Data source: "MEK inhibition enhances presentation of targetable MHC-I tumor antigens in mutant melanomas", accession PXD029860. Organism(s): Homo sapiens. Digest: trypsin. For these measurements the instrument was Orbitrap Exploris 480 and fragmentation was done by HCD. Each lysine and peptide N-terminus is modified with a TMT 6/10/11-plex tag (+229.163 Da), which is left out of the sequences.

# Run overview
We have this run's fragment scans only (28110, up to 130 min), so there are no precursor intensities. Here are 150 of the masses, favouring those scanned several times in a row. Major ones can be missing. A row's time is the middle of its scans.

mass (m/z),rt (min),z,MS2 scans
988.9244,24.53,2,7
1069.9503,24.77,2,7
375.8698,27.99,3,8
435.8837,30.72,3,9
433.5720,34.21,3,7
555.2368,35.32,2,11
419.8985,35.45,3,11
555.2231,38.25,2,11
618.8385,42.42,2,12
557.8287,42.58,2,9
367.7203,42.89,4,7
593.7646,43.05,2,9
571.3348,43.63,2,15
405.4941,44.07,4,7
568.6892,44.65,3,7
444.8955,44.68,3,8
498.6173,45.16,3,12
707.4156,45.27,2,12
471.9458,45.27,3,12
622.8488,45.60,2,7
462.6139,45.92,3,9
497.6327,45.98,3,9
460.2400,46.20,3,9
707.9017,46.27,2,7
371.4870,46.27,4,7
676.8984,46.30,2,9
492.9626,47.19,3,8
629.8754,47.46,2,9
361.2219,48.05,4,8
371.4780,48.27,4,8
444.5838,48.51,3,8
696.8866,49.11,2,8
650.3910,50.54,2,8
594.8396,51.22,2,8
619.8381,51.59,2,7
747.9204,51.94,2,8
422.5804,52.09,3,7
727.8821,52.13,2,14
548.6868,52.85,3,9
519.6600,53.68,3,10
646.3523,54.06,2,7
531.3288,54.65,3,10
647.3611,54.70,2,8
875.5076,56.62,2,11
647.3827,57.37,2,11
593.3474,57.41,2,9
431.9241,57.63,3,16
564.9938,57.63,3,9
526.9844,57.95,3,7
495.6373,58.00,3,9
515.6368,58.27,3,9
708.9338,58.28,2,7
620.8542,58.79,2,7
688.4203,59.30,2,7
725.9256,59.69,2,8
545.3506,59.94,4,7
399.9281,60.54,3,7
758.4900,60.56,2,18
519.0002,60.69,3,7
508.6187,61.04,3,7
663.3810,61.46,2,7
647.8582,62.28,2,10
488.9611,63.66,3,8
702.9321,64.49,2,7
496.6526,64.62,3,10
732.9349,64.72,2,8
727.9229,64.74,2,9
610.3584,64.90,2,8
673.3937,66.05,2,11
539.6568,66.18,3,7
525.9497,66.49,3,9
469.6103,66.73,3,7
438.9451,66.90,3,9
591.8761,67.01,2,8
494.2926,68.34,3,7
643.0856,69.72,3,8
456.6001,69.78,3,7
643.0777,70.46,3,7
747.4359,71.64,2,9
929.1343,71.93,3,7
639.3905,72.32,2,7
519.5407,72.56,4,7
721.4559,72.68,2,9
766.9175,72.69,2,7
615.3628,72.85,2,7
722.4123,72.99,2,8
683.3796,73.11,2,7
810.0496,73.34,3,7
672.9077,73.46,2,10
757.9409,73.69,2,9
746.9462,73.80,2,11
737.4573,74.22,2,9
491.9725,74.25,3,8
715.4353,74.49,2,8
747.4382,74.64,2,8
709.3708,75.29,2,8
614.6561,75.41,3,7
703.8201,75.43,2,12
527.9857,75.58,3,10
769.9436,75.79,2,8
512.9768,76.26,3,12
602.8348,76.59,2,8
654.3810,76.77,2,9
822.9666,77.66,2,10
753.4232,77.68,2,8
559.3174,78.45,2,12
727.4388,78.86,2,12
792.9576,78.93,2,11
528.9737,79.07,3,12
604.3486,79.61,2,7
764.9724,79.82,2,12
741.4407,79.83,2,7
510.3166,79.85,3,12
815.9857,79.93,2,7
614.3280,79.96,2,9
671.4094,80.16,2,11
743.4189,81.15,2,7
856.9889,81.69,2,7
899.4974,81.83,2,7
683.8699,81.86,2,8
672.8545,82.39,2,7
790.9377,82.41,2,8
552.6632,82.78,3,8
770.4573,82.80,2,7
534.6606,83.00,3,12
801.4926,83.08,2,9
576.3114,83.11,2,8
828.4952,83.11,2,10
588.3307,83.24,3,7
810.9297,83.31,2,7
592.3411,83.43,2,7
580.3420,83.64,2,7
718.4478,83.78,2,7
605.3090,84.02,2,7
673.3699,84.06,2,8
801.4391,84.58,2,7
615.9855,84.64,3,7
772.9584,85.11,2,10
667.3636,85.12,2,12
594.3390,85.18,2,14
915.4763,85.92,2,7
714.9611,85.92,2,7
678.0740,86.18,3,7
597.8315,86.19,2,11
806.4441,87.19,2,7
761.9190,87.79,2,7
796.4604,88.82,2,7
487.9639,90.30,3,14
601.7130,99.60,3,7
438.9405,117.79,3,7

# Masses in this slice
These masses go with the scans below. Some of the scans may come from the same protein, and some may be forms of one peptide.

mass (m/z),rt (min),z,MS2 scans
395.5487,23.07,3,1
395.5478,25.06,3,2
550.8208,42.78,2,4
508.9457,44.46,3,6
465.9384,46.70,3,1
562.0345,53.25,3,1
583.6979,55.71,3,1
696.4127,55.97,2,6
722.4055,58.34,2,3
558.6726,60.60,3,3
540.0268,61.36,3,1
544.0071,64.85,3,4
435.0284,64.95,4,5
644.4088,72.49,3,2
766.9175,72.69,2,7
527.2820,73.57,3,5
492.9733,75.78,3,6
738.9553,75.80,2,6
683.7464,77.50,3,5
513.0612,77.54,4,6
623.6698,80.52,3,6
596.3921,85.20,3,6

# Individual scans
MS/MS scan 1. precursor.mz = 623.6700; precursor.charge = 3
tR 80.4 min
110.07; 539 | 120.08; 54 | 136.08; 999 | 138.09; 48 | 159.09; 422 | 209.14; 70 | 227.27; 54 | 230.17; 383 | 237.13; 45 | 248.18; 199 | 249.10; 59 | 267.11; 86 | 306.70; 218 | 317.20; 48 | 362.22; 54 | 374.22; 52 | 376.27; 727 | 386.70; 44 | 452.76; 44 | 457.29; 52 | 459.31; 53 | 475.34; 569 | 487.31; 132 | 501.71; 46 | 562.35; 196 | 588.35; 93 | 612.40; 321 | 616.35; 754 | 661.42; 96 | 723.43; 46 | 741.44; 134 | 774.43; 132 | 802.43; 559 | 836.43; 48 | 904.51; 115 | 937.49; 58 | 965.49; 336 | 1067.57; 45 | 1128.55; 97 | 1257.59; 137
Peptide: GSLEWYYEHVK
Estimated probability: 99%
Ion assignments: imm H at 110.07, imm Y at 136.08, imm W at 159.09, int HV-CO at 209.14, whole tag at 230.17, int HV at 237.13, int EH-H2O at 249.10, int EH at 267.11, y3++ at 306.70, y4-H2O++ at 362.22, b2 at 374.22, y1 at 376.27, y5++ at 452.76, a3 at 459.31, y2 at 475.34, b3 at 487.31, a4 at 588.35, y3 at 612.40, b4 at 616.35, y4-H2O at 723.43, y4 at 741.44, a5 at 774.43, b5 at 802.43, y5 at 904.51, a6 at 937.49, b6 at 965.49, y6 at 1067.57, b7 at 1128.55, b8 at 1257.59

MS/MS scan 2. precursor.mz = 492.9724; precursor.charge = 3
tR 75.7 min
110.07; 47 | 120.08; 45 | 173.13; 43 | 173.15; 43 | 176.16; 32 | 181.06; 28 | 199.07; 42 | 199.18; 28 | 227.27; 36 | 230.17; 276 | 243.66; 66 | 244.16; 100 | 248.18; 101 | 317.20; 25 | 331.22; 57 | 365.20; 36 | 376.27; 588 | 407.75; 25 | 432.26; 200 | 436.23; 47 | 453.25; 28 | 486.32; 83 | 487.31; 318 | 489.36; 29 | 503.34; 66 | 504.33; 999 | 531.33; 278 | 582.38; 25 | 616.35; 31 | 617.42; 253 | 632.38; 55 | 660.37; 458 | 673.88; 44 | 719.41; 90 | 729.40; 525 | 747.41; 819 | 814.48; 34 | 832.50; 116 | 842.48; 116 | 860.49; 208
Peptide: TTVESLIQK
Estimated probability: 99%
Ion assignments: whole tag at 230.17, y2-NH3++ at 244.16, b1 at 331.22, y1 at 376.27, b2 at 432.26, y2-H2O at 486.32, a3 at 503.34, y2 at 504.33, b3 at 531.33, y3 at 617.42, a4 at 632.38, b4 at 660.37, a5 at 719.41, b5-H2O at 729.40, b5 at 747.41, a6 at 832.50, b6-H2O at 842.48, b6 at 860.49

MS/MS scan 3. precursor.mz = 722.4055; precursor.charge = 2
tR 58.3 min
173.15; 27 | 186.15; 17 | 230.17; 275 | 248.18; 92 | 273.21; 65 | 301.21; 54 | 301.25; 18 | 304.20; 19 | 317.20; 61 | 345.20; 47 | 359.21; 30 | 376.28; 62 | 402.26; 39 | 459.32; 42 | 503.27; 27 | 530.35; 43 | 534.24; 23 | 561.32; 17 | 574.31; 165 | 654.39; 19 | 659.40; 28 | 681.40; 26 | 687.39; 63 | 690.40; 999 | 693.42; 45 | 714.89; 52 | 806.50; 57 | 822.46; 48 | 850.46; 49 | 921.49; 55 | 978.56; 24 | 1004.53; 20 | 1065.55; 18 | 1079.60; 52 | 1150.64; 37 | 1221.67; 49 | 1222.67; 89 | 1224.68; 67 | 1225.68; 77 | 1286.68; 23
Peptide: ATGDIYAM[+15.9949]K
Estimated probability: 99%
Ion assignments: whole tag at 230.17, a1 at 273.21, b1 at 301.21, y1 at 376.28, b2 at 402.26, y2-CH4SO at 459.32, y3-CH4SO at 530.35, b4 at 574.31, a5 at 659.40, b5 at 687.39, precursor-CH4SO++ at 690.40, y4-CH4SO at 693.42, y5-CH4SO at 806.50, a6 at 822.46, b6 at 850.46, b7 at 921.49, y7-CH4SO at 978.56, b8-CH4SO at 1004.53, y8-CH4SO at 1079.60

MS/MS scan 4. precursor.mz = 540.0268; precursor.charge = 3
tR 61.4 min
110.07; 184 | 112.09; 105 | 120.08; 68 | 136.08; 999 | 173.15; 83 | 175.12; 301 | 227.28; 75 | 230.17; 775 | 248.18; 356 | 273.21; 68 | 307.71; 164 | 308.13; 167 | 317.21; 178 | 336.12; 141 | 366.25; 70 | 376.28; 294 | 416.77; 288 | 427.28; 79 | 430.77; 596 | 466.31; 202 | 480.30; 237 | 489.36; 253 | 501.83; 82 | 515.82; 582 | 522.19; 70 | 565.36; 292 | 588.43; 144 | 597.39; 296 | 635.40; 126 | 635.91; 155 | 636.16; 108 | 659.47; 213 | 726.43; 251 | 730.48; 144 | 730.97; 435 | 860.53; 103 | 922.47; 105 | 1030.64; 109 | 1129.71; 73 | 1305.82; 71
Peptide: KSGEVAVLK
Estimated probability: 99%
Ion assignments: whole tag at 230.17, b3++ at 366.25, y1 at 376.28, b4++ at 430.77, b5++ at 480.30, y2 at 489.36, b6++ at 515.82, b7++ at 565.36, y3 at 588.43, y4 at 659.47, b4 at 860.53, b6 at 1030.64, b7 at 1129.71

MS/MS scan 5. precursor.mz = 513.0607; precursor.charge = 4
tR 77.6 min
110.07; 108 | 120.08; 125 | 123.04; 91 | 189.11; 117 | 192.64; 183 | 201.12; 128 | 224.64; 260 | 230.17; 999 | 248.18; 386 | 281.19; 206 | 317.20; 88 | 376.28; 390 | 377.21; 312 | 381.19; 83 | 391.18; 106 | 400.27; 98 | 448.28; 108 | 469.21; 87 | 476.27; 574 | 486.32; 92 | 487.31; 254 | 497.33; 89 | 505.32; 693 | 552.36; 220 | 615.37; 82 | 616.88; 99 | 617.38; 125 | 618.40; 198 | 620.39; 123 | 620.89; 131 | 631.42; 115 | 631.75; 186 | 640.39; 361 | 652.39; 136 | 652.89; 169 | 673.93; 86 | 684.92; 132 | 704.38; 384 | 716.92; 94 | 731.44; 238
Peptide: M[+15.9949]VIDLEKQIEK
Estimated probability: 99%
Ion assignments: whole tag at 230.17, y1 at 376.28, b1 at 377.21, a2 at 448.28, b2 at 476.27, y2-H2O at 487.31, y2 at 505.32, y5++ at 552.36, int EKQ at 615.37, y6++ at 616.88, y6++ iso1 at 617.38, y3 at 618.40, b4-CH4SO at 640.39, b7++ at 652.39, b7++ iso1 at 652.89, b4 at 704.38

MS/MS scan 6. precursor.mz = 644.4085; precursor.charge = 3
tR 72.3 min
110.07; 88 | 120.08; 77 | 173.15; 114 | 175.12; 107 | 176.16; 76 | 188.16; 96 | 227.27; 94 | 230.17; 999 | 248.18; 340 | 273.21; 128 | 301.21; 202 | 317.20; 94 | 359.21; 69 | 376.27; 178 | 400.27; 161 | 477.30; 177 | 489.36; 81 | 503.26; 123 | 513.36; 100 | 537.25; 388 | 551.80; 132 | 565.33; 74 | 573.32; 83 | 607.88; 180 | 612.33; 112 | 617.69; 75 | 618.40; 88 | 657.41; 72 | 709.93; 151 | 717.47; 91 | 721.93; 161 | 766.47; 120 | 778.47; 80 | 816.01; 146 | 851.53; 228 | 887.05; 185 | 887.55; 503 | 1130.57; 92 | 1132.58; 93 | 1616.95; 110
Peptide: AVLSQKEVELK
Estimated probability: 99%
Ion assignments: whole tag at 230.17, a1 at 273.21, b1 at 301.21, y1 at 376.27, b2 at 400.27, y2 at 489.36, b3 at 513.36, b7++ at 607.88, y3 at 618.40, b8++ at 657.41, y8++ at 709.93, y4 at 717.47, b9++ at 721.93, y9++ at 766.47, b10++ at 778.47, y10++ at 816.01

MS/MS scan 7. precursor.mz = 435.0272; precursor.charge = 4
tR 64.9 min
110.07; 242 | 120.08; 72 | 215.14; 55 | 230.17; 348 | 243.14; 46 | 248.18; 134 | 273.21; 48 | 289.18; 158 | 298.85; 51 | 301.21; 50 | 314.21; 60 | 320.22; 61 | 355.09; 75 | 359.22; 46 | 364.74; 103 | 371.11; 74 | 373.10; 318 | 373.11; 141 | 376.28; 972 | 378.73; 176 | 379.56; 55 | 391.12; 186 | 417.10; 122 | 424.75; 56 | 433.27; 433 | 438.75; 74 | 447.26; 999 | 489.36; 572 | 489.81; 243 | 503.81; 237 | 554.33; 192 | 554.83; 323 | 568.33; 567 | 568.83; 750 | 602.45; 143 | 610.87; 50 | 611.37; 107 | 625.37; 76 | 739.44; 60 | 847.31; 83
Peptide: AVAREHLELLK
Estimated probability: 99%
Ion assignments: imm H at 110.07, int LE-CO at 215.14, whole tag at 230.17, int LE at 243.14, a1 at 273.21, b1 at 301.21, b4++ at 314.21, y1 at 376.28, b5++ at 378.73, b6-NH3++ at 438.75, b6++ at 447.26, y2 at 489.36, b7++ at 503.81, b8++ at 568.33, b8++ iso1 at 568.83, y3 at 602.45, b5-NH3 at 739.44

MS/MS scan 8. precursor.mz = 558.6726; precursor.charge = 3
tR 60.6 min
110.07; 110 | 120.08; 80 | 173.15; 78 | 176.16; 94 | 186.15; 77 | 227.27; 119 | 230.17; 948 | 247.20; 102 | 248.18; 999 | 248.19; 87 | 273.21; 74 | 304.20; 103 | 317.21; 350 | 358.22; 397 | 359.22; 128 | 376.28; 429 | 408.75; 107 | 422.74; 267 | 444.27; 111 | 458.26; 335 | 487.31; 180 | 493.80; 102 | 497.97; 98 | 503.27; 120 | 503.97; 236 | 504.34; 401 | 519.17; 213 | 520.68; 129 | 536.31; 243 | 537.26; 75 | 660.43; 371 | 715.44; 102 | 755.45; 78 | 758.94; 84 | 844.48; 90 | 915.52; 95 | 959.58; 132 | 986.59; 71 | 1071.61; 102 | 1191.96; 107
Peptide: RTLDEAVGVQK
Estimated probability: 99%
Ion assignments: whole tag at 230.17, b4++ at 358.22, y1 at 376.28, b5++ at 422.74, b6++ at 458.26, y2-NH3 at 487.31, y2 at 504.34, b8++ at 536.31, y4 at 660.43, b4 at 715.44, b5 at 844.48, b6 at 915.52, y7 at 959.58, b8 at 1071.61

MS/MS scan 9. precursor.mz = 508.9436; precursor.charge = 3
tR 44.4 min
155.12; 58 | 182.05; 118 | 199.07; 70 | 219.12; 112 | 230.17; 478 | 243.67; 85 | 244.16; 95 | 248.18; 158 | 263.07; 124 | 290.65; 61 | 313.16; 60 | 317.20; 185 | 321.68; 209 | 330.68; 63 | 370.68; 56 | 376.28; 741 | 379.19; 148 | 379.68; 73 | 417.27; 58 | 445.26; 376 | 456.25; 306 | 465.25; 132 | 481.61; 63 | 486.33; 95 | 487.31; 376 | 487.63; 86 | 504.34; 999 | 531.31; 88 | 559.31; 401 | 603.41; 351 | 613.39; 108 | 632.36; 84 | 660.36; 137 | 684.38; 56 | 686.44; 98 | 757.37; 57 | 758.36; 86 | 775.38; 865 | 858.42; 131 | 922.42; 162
Peptide: SQNTDM[+15.9949]VQK
Estimated probability: 99%
Ion assignments: whole tag at 230.17, y2-NH3++ at 244.16, int DM[+15.9949] at 263.07, b1 at 317.20, y1 at 376.28, a2 at 417.27, b2 at 445.26, y2-H2O at 486.33, y2-NH3 at 487.31, y2 at 504.34, a3 at 531.31, b3 at 559.31, y3 at 603.41, a4 at 632.36, b4 at 660.36, y4-CH4SO at 686.44, b5-H2O at 757.37, b5-NH3 at 758.36, b5 at 775.38, b6-CH4SO at 858.42, b6 at 922.42

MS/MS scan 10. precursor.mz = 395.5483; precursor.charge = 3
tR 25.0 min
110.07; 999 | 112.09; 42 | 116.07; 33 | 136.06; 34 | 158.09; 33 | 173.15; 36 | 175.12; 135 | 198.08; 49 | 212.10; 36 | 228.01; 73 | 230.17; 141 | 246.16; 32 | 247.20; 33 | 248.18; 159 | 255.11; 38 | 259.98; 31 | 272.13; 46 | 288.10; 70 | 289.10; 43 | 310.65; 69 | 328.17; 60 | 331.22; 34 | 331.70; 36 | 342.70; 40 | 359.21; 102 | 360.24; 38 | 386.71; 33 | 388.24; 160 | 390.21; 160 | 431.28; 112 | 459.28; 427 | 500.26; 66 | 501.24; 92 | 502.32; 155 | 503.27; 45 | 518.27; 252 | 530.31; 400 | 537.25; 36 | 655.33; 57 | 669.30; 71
Peptide: GTAAHQTNR
Estimated probability: 99%
Ion assignments: imm H at 110.07, imm R-NH3 at 112.09, y1-NH3 at 158.09, y1 at 175.12, whole tag at 230.17, y2-NH3 at 272.13, y5++ at 328.17, a2 at 360.24, b2 at 388.24, y3 at 390.21, a3 at 431.28, b3 at 459.28, y4-H2O at 500.26, y4-NH3 at 501.24, a4 at 502.32, y4 at 518.27, b4 at 530.31, y5 at 655.33

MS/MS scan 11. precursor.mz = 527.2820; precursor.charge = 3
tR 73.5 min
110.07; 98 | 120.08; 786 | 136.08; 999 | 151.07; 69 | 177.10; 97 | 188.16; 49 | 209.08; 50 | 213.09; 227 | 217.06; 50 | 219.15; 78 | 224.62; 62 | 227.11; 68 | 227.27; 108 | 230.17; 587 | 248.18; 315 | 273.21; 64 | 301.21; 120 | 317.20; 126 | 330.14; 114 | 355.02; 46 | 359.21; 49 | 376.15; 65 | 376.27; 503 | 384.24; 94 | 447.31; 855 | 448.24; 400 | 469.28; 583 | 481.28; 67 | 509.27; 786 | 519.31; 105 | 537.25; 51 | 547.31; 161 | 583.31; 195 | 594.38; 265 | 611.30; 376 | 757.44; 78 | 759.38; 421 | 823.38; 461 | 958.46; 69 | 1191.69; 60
Peptide: AM[+15.9949]YPDYFAK
Estimated probability: 99%
Ion assignments: imm F at 120.08, imm Y at 136.08, int PD at 213.09, whole tag at 230.17, a1 at 273.21, b1 at 301.21, int YPD at 376.15, y1 at 376.27, b2-CH4SO at 384.24, y2 at 447.31, b2 at 448.24, b3-CH4SO at 547.31, a3 at 583.31, y3 at 594.38, b3 at 611.30, y4 at 757.44, b5-CH4SO at 759.38, b5 at 823.38

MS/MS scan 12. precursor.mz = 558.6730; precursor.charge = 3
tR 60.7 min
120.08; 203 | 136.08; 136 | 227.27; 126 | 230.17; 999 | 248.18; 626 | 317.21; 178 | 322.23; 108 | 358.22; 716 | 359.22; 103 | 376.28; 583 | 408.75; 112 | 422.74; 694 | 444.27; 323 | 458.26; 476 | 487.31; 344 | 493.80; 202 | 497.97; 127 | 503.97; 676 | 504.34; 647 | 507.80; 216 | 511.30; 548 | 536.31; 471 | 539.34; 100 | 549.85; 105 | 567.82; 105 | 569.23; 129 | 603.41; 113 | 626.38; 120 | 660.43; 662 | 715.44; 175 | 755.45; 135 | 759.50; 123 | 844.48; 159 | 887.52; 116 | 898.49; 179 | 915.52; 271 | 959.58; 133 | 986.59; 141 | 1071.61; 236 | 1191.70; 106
Same precursor as scan 8 and at about the same time. Recurring here: that scan's b6, b6++, b8, b8++, y1, y2, y4 and y7.
Peptide: RTLDEAVGVQK
Estimated probability: 99%
Ion assignments: whole tag at 230.17, b4++ at 358.22, y1 at 376.28, b5++ at 422.74, b6++ at 458.26, y2-NH3 at 487.31, y2 at 504.34, b7++ at 507.80, b8++ at 536.31, y3 at 603.41, y4 at 660.43, b4 at 715.44, y5 at 759.50, b5 at 844.48, a6 at 887.52, b6-NH3 at 898.49, b6 at 915.52, y7 at 959.58, b8 at 1071.61

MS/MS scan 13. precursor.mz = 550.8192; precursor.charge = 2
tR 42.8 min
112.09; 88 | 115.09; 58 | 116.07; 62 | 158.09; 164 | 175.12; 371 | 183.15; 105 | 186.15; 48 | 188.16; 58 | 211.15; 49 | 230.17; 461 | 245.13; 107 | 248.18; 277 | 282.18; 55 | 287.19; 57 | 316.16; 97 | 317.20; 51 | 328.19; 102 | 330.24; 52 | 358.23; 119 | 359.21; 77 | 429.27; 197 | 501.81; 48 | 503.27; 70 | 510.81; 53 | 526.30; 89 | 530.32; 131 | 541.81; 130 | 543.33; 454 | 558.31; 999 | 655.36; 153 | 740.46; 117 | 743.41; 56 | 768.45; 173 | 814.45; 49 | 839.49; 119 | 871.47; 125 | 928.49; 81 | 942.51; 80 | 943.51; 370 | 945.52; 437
Peptide: GAAEPIASR
Estimated probability: 99%
Ion assignments: imm R-NH3 at 112.09, y1-NH3 at 158.09, y1 at 175.12, int PI-CO at 183.15, int PI at 211.15, whole tag at 230.17, y2-NH3 at 245.13, int PIA at 282.18, b1 at 287.19, y3-NH3 at 316.16, a2 at 330.24, b2 at 358.23, b3 at 429.27, y5-NH3 at 526.30, a4 at 530.32, precursor-H2O++ at 541.81, y5 at 543.33, b4 at 558.31, b5 at 655.36, a6 at 740.46, y7 at 743.41, b6 at 768.45, y8 at 814.45, b7 at 839.49

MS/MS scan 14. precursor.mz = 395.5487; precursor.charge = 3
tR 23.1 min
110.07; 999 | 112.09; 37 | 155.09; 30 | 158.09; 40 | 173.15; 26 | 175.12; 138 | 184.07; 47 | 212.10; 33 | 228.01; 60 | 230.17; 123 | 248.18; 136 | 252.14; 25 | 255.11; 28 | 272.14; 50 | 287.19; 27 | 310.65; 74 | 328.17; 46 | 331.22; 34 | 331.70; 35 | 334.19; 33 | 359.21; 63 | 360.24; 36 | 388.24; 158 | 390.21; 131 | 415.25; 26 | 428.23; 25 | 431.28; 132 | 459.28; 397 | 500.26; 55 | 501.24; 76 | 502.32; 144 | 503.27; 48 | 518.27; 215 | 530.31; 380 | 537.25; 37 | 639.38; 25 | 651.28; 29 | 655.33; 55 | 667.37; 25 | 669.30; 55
The same precursor as scan 10, but 2 min earlier. Recurring here: scan 10's b2, b3, b4, y1, y3, y4, y5 and y5++.
Peptide: GTAAHQTNR
Estimated probability: 99%
Ion assignments: imm H at 110.07, imm R-NH3 at 112.09, y1-NH3 at 158.09, y1 at 175.12, whole tag at 230.17, y2-NH3 at 272.14, b1 at 287.19, y5++ at 328.17, b5++ at 334.19, a2 at 360.24, b2 at 388.24, y3 at 390.21, a3 at 431.28, b3 at 459.28, y4-H2O at 500.26, y4-NH3 at 501.24, a4 at 502.32, y4 at 518.27, b4 at 530.31, a5 at 639.38, y5 at 655.33, b5 at 667.37

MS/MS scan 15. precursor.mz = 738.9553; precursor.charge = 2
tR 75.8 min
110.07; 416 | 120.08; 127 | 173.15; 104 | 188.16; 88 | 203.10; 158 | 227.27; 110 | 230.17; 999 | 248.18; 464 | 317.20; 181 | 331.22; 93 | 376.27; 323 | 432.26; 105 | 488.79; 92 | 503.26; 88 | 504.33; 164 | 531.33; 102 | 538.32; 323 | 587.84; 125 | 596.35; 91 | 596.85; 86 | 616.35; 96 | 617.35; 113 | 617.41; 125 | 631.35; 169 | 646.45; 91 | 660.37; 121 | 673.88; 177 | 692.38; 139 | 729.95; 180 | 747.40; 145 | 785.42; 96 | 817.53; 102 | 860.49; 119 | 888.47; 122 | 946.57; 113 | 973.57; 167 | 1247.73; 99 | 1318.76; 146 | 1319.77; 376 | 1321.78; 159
The same neutral mass as scan 2, in a different charge state and at about the same time. Recurring here: that scan's b2, b3, b4, b5, b6, y1, y2 and y3.
Peptide: TTVESLIQK
Estimated probability: 99%
Ion assignments: whole tag at 230.17, b1 at 331.22, y1 at 376.27, b2 at 432.26, y2 at 504.33, b3 at 531.33, y3 at 617.41, b4 at 660.37, precursor-H2O++ at 729.95, b5 at 747.40, y5 at 817.53, b6 at 860.49, y6 at 946.57, b7 at 973.57

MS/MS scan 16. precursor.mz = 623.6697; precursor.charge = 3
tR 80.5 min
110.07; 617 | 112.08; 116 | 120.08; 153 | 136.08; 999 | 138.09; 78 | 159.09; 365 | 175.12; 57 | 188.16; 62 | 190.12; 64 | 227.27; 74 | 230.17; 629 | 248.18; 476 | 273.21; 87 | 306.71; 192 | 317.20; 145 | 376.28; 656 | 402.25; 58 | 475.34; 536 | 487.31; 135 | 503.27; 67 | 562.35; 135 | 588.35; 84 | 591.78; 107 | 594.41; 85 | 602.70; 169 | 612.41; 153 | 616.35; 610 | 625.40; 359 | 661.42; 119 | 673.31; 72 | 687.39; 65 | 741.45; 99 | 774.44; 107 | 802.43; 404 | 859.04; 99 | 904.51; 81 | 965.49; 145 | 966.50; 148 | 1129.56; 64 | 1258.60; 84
The same precursor as scan 1 and at about the same time. Shared peaks include that scan's b5, b6, y1, y2, y3, y3++, y4 and y5.
Peptide: GSLEWYYEHVK
Estimated probability: 98%
Ion assignments: imm H at 110.07, imm Y at 136.08, imm W at 159.09, whole tag at 230.17, y3++ at 306.71, y1 at 376.28, y2 at 475.34, b3 at 487.31, a4 at 588.35, y3 at 612.41, b4 at 616.35, y4 at 741.45, a5 at 774.44, b5 at 802.43, y5 at 904.51, b6 at 965.49, b6 iso1 at 966.50

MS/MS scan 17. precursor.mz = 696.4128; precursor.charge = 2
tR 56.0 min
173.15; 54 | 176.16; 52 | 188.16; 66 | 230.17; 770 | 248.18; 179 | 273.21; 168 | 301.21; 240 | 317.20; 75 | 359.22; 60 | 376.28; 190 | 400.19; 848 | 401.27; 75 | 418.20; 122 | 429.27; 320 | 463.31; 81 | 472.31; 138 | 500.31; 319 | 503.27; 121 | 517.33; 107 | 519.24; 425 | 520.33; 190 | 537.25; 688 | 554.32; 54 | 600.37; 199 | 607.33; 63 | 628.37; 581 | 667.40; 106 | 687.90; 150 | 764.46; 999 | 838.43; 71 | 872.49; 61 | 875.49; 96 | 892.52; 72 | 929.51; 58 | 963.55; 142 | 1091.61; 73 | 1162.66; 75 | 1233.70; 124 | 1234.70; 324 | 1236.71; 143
Peptide: AQAQPFGSK
Estimated probability: 99%
Ion assignments: whole tag at 230.17, a1 at 273.21, b1 at 301.21, y1 at 376.28, a2 at 401.27, b2 at 429.27, y2 at 463.31, a3 at 472.31, b3 at 500.31, y3 at 520.33, a4 at 600.37, b4 at 628.37, y4 at 667.40, precursor-NH3++ at 687.90, y5 at 764.46, b6 at 872.49, y6-NH3 at 875.49, y6 at 892.52, b7 at 929.51, y7 at 963.55, y8 at 1091.61

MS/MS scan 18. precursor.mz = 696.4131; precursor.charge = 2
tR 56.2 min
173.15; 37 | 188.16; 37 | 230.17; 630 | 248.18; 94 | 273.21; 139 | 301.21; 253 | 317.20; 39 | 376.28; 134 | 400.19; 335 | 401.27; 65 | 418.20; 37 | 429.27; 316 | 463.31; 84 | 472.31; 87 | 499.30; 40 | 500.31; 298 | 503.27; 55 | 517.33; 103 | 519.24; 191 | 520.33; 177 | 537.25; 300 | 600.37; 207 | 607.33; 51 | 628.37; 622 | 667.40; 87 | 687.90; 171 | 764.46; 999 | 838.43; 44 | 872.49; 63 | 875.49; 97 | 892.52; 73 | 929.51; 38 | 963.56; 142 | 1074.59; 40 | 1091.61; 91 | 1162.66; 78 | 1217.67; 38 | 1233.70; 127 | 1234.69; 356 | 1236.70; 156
The same precursor as scan 17 and at about the same time. Shared peaks include scan 17's y1, y2, y3, y4, y5, y6, y7 and y8.
Peptide: AQAQPFGSK
Estimated probability: 99%
Ion assignments: whole tag at 230.17, a1 at 273.21, b1 at 301.21, y1 at 376.28, a2 at 401.27, b2 at 429.27, y2 at 463.31, a3 at 472.31, b3 at 500.31, y3 at 520.33, a4 at 600.37, b4 at 628.37, y4 at 667.40, precursor-NH3++ at 687.90, y5 at 764.46, b6 at 872.49, y6-NH3 at 875.49, y6 at 892.52, b7 at 929.51, y7 at 963.56, y8-NH3 at 1074.59, y8 at 1091.61

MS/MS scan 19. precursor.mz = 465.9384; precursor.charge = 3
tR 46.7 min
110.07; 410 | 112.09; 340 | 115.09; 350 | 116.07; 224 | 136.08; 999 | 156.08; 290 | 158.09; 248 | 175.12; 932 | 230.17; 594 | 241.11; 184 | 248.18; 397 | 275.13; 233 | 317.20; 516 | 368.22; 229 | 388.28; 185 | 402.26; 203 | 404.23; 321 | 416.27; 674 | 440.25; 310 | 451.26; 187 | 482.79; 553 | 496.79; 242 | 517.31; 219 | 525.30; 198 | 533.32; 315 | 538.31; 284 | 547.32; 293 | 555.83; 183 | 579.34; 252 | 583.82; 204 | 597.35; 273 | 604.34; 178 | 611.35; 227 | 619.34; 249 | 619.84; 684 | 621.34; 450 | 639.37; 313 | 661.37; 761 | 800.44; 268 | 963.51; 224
Peptide: SVYRGSLTQR
Estimated probability: 99%
Ion assignments: imm R-NH3 at 112.09, imm Y at 136.08, y1-NH3 at 158.09, y1 at 175.12, whole tag at 230.17, b1 at 317.20, b4++ at 368.22, a2 at 388.28, y3 at 404.23, b2 at 416.27, b6++ at 440.25, b7++ at 496.79, y4 at 517.31, b8-H2O++ at 538.31, b8++ at 547.32, b3 at 579.34, y5 at 604.34, b9++ at 611.35, y6 at 661.37, y7-NH3 at 800.44, y8-NH3 at 963.51

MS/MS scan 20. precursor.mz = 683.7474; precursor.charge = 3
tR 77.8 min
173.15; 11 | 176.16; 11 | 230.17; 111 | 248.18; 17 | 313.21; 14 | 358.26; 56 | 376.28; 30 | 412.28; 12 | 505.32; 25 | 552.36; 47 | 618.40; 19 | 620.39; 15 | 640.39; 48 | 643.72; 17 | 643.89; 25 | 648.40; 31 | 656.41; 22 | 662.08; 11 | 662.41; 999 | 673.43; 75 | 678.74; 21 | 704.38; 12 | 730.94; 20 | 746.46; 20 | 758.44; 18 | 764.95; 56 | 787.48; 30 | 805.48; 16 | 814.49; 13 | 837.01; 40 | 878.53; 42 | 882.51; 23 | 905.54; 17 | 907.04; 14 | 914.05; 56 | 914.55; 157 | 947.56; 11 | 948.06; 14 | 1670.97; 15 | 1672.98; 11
Same neutral mass as scan 5, in a different charge state and at about the same time. The peaks in common include scan 5's b4, y1, y2, y3 and y5++.
Peptide: M[+15.9949]VIDLEKQIEK
Estimated probability: 90%
Ion assignments: whole tag at 230.17, y1-H2O at 358.26, y1 at 376.28, b2-CH4SO at 412.28, y2 at 505.32, y5++ at 552.36, y3 at 618.40, b4-CH4SO at 640.39, precursor-CH4SO+++ at 662.41, y7++ at 673.43, b4 at 704.38, y8++ at 730.94, y4 at 746.46, y9++ at 787.48, y10++ at 837.01, b6-CH4SO at 882.51

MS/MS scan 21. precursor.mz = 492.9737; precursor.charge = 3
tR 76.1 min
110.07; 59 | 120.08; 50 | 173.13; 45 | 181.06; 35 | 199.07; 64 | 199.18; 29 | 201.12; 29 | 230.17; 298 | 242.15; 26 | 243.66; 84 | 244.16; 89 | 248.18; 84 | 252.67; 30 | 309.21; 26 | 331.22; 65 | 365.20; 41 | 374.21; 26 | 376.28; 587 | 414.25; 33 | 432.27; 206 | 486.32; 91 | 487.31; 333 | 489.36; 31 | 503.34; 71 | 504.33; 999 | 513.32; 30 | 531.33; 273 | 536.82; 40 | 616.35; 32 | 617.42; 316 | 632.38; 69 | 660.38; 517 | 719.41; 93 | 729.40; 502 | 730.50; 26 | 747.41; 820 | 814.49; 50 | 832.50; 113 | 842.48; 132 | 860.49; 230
Same neutral mass as scan 15, in a different charge state and at about the same time. Recurring here: scan 15's b2, b3, b4, b5, b6, y1, y2 and y3.
Peptide: TTVESLIQK
Estimated probability: 99%
Ion assignments: int TV-CO at 173.13, int TV at 201.12, whole tag at 230.17, int IQ at 242.15, y2-NH3++ at 244.16, y2++ at 252.67, y3++ at 309.21, b1 at 331.22, y1 at 376.28, b2-H2O at 414.25, b2 at 432.27, y2-H2O at 486.32, y2-NH3 at 487.31, a3 at 503.34, y2 at 504.33, b3-H2O at 513.32, b3 at 531.33, y3 at 617.42, a4 at 632.38, b4 at 660.38, a5 at 719.41, b5-H2O at 729.40, y4 at 730.50, b5 at 747.41, a6 at 832.50, b6-H2O at 842.48, b6 at 860.49

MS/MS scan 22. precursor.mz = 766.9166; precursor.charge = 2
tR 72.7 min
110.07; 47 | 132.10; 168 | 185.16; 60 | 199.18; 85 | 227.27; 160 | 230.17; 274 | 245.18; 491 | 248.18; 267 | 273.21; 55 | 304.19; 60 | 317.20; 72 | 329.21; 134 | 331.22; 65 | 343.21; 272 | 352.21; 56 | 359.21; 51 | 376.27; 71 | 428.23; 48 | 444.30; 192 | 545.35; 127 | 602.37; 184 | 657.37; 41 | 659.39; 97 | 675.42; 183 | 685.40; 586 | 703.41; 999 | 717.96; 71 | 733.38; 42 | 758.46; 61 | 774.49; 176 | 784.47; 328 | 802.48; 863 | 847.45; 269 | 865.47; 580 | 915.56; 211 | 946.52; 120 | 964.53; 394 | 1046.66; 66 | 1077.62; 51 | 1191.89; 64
Peptide: no peptide assigned

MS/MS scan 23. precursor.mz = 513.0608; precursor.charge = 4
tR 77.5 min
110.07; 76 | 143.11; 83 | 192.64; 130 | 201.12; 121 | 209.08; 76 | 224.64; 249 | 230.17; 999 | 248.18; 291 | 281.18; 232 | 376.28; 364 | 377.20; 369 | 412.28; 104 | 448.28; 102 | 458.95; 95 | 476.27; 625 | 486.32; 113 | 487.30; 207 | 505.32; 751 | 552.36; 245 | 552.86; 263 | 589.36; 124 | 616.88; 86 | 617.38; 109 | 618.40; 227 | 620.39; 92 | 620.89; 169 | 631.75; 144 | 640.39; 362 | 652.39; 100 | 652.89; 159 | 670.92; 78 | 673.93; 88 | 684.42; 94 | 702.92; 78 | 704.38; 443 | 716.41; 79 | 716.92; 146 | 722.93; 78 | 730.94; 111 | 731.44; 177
Same precursor as scan 5 and at about the same time. Recurring here: scan 5's b2, b4, b7++, y1, y2, y3, y5++ and y6++.
Peptide: M[+15.9949]VIDLEKQIEK
Estimated probability: 99%
Ion assignments: whole tag at 230.17, y1 at 376.28, b1 at 377.20, b2-CH4SO at 412.28, a2 at 448.28, b2 at 476.27, int KQ at 486.32, y2-H2O at 487.30, y2 at 505.32, y5++ at 552.36, y5++ iso1 at 552.86, b3 at 589.36, y6++ at 616.88, y6++ iso1 at 617.38, y3 at 618.40, b4-CH4SO at 640.39, b7++ at 652.39, b7++ iso1 at 652.89, b4 at 704.38, b8++ at 716.41, y8++ at 730.94, y8++ iso1 at 731.44

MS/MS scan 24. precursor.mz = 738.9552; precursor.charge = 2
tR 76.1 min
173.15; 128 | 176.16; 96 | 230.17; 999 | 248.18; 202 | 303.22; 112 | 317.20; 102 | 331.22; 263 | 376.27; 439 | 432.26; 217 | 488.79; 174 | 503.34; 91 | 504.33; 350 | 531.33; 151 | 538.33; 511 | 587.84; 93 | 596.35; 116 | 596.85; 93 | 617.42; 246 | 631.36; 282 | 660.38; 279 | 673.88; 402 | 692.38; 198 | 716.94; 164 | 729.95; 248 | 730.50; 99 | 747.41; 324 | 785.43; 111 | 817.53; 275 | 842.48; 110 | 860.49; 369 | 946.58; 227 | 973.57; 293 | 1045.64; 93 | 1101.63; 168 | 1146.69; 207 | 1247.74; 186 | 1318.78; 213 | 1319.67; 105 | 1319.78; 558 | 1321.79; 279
Same precursor as scan 15 and at about the same time. The peaks in common include scan 15's b5, b6, b7, y1, y2, y3, y5 and y6.
Peptide: TTVESLIQK
Estimated probability: 99%
Ion assignments: whole tag at 230.17, a1 at 303.22, b1 at 331.22, y1 at 376.27, b2 at 432.26, a3 at 503.34, y2 at 504.33, b3 at 531.33, y3 at 617.42, b4 at 660.38, precursor-H2O++ at 729.95, y4 at 730.50, b5 at 747.41, y5 at 817.53, b6-H2O at 842.48, b6 at 860.49, y6 at 946.58, b7 at 973.57, y7 at 1045.64, b8 at 1101.63, y8 at 1146.69

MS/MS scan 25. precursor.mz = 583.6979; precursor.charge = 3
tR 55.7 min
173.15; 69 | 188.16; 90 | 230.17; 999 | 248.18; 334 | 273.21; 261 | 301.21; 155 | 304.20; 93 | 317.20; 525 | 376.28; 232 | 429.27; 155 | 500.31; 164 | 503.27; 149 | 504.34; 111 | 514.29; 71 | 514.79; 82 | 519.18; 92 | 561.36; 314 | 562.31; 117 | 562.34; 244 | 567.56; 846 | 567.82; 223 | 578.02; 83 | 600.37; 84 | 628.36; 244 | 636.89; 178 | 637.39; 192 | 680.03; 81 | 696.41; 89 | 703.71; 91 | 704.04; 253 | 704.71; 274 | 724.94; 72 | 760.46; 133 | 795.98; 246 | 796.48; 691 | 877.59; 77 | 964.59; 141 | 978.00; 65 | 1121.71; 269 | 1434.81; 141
Relative to scan 18, this peptide measures about 357.26 Da heavier. Recurring here: scan 18's b1, b2, b3, b4 and y1. Moved by the same mass: that scan's y3 to 877.59 (y4 here), y5 to 1121.71 (y6 here).
Peptide: AQAQPFGSKK
Estimated probability: 99%
Ion assignments: whole tag at 230.17, a1 at 273.21, b1 at 301.21, y1 at 376.28, b2 at 429.27, b3 at 500.31, y6++ at 561.36, precursor-NH3+++ at 578.02, a4 at 600.37, b4 at 628.36, y9++ at 724.94, y4 at 877.59, y6 at 1121.71

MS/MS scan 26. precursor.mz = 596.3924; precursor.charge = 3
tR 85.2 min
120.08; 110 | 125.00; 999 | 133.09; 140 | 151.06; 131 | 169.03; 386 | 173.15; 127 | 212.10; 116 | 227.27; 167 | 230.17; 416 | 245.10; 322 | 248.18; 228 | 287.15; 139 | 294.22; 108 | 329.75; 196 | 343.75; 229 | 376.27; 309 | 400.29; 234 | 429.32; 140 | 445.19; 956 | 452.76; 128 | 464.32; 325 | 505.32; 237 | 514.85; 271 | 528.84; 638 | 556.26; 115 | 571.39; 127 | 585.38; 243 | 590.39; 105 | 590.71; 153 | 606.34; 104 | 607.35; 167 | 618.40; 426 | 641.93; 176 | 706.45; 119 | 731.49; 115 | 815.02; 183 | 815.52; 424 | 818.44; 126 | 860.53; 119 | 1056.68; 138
Peptide: KVLQEILEK
Estimated probability: 99%
Ion assignments: whole tag at 230.17, b1++ at 294.22, b2++ at 343.75, y1 at 376.27, b3++ at 400.29, b4++ at 464.32, y2 at 505.32, b5++ at 528.84, b6++ at 585.38, precursor-H2O+++ at 590.39, precursor-NH3+++ at 590.71, y3 at 618.40, b7++ at 641.93, b8++ at 706.45, y4 at 731.49, y5 at 860.53, b5 at 1056.68

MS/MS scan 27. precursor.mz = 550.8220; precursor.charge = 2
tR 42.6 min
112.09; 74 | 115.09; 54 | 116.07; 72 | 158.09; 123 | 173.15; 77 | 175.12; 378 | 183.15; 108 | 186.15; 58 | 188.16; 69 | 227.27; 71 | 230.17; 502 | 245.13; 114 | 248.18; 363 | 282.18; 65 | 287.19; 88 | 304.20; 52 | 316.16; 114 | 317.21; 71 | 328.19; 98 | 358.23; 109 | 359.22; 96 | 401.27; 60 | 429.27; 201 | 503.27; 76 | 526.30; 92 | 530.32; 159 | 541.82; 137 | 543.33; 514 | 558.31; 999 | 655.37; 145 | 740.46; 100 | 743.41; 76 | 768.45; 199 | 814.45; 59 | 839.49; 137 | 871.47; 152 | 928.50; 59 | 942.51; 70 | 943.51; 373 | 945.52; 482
The same precursor as scan 13 and at about the same time. The peaks in common include that scan's b4, b5, b6, b7, y1, y5, y7 and y8.
Peptide: GAAEPIASR
Estimated probability: 99%
Ion assignments: imm R-NH3 at 112.09, y1-NH3 at 158.09, y1 at 175.12, whole tag at 230.17, y2-NH3 at 245.13, int PIA at 282.18, b1 at 287.19, y3-NH3 at 316.16, b2 at 358.23, a3 at 401.27, b3 at 429.27, y5-NH3 at 526.30, a4 at 530.32, precursor-H2O++ at 541.82, y5 at 543.33, b4 at 558.31, b5 at 655.37, a6 at 740.46, y7 at 743.41, b6 at 768.45, y8 at 814.45, b7 at 839.49

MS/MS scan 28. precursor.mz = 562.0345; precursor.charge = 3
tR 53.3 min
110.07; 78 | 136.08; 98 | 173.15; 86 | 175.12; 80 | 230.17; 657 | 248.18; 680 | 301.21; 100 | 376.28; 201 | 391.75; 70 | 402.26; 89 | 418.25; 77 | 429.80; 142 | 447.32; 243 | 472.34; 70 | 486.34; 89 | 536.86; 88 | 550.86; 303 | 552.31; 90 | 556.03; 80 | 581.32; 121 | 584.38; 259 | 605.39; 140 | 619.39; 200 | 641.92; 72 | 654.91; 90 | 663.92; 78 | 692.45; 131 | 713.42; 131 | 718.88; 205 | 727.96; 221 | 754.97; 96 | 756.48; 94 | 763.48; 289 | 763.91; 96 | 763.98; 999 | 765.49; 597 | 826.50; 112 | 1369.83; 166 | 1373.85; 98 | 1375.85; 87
Peptide: ATVKLEHAK
Estimated probability: 99%
Ion assignments: imm H at 110.07, whole tag at 230.17, b1 at 301.21, y1 at 376.28, b2 at 402.26, b4++ at 429.80, y2 at 447.32, b5++ at 486.34, b6++ at 550.86, precursor-H2O+++ at 556.03, y3 at 584.38, b7++ at 619.39, y7++ at 641.92, b8++ at 654.91, y8++ at 692.45, y4 at 713.42, y5 at 826.50

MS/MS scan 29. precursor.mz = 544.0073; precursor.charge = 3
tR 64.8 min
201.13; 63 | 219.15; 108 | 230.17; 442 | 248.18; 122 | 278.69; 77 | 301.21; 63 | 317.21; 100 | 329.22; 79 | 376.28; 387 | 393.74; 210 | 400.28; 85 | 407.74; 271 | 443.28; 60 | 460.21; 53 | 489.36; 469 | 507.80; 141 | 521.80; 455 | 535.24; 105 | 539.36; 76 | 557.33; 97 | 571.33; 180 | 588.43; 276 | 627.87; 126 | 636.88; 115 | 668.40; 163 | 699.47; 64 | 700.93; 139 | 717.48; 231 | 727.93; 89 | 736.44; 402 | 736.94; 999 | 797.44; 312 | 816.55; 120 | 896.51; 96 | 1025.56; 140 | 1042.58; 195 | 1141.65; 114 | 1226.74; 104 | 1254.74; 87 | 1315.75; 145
Peptide: IREGQ[+0.9840]VEVLK
Estimated probability: 90%
Ion assignments: whole tag at 230.17, y1 at 376.28, b5++ at 407.74, y2 at 489.36, b7++ at 521.80, y8-H2O++ at 557.33, b8++ at 571.33, y3 at 588.43, b9++ at 627.87, b4-NH3 at 668.40, y4-H2O at 699.47, y4 at 717.48, b5-NH3 at 797.44, y5 at 816.55, b6-NH3 at 896.51, b7-NH3 at 1025.56, b7 at 1042.58, b8 at 1141.65, a9 at 1226.74, b9 at 1254.74

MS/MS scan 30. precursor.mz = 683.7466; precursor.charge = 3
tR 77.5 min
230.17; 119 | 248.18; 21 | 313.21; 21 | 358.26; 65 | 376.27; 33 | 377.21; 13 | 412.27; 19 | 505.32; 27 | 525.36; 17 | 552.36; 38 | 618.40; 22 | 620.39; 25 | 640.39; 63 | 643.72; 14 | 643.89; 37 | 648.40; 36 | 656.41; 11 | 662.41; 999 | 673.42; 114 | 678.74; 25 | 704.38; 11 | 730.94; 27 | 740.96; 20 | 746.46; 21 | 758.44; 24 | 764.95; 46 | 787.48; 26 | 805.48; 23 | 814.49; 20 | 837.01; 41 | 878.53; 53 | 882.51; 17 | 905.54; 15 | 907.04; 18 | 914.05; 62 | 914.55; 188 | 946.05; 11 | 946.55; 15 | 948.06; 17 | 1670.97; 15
Same precursor as scan 20 and at about the same time. Shared peaks include scan 20's y2, y3, y4, y5++, y7++, y8++, y9++ and y10++.
Peptide: M[+15.9949]VIDLEKQIEK
Estimated probability: 99%
Ion assignments: whole tag at 230.17, y1-H2O at 358.26, y1 at 376.27, b1 at 377.21, b2-CH4SO at 412.27, y2 at 505.32, b3-CH4SO at 525.36, y5++ at 552.36, y3 at 618.40, b4-CH4SO at 640.39, precursor-CH4SO+++ at 662.41, y7++ at 673.42, b4 at 704.38, y8++ at 730.94, y4 at 746.46, y9++ at 787.48, y10++ at 837.01, b6-CH4SO at 882.51

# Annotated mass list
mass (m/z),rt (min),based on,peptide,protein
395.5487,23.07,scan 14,GTAAHQTNR,MLPH
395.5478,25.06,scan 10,GTAAHQTNR,MLPH
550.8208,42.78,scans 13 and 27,GAAEPIASR,CIT
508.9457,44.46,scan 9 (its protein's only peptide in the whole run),SQNTDM[+15.9949]VQK,CLINT1 (rests on one peptide)
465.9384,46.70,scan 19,SVYRGSLTQR,MLPH
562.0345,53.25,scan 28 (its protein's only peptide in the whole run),ATVKLEHAK,RPN2 (rests on one peptide)
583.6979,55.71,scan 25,AQAQPFGSKK,MLPH
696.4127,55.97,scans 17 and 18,AQAQPFGSK,MLPH
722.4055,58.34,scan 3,ATGDIYAM[+15.9949]K,CIT
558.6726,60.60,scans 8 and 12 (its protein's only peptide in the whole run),RTLDEAVGVQK,BLTP2 (rests on one peptide)
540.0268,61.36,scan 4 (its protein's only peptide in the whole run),KSGEVAVLK,OARD1 (rests on one peptide)
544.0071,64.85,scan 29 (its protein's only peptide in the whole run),IREGQ[+0.9840]VEVLK,CAVIN1 (rests on one peptide)
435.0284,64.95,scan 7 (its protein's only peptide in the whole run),AVAREHLELLK,APTX (rests on one peptide)
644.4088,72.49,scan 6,AVLSQKEVELK,CIT
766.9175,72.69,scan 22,unknown,-
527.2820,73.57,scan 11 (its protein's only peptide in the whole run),AM[+15.9949]YPDYFAK,NDUFB9 (rests on one peptide)
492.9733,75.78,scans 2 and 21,TTVESLIQK,FCHO2
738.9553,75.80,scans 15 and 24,TTVESLIQK,FCHO2
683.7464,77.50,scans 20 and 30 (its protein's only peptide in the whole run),M[+15.9949]VIDLEKQIEK,SYF2 (rests on one peptide)
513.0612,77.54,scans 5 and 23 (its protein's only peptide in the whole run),M[+15.9949]VIDLEKQIEK,SYF2 (rests on one peptide)
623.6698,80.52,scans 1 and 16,GSLEWYYEHVK,MLPH
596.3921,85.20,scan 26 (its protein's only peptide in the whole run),KVLQEILEK,YEATS2 (rests on one peptide)

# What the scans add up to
- Scans 1, 10, 14, 16, 17, 18, 19 and 25: 5 peptides of Melanophilin (MLPH, Q9BV36). These scans cover residues 116-126, 177-186, 432-440 and 569-578 of its 600 residues.
- Scans 3, 6, 13 and 27: 3 peptides of Citron Rho-interacting kinase (CIT, O14578). These scans cover residues 15-23, 118-126 and 484-494 of its 2027 residues.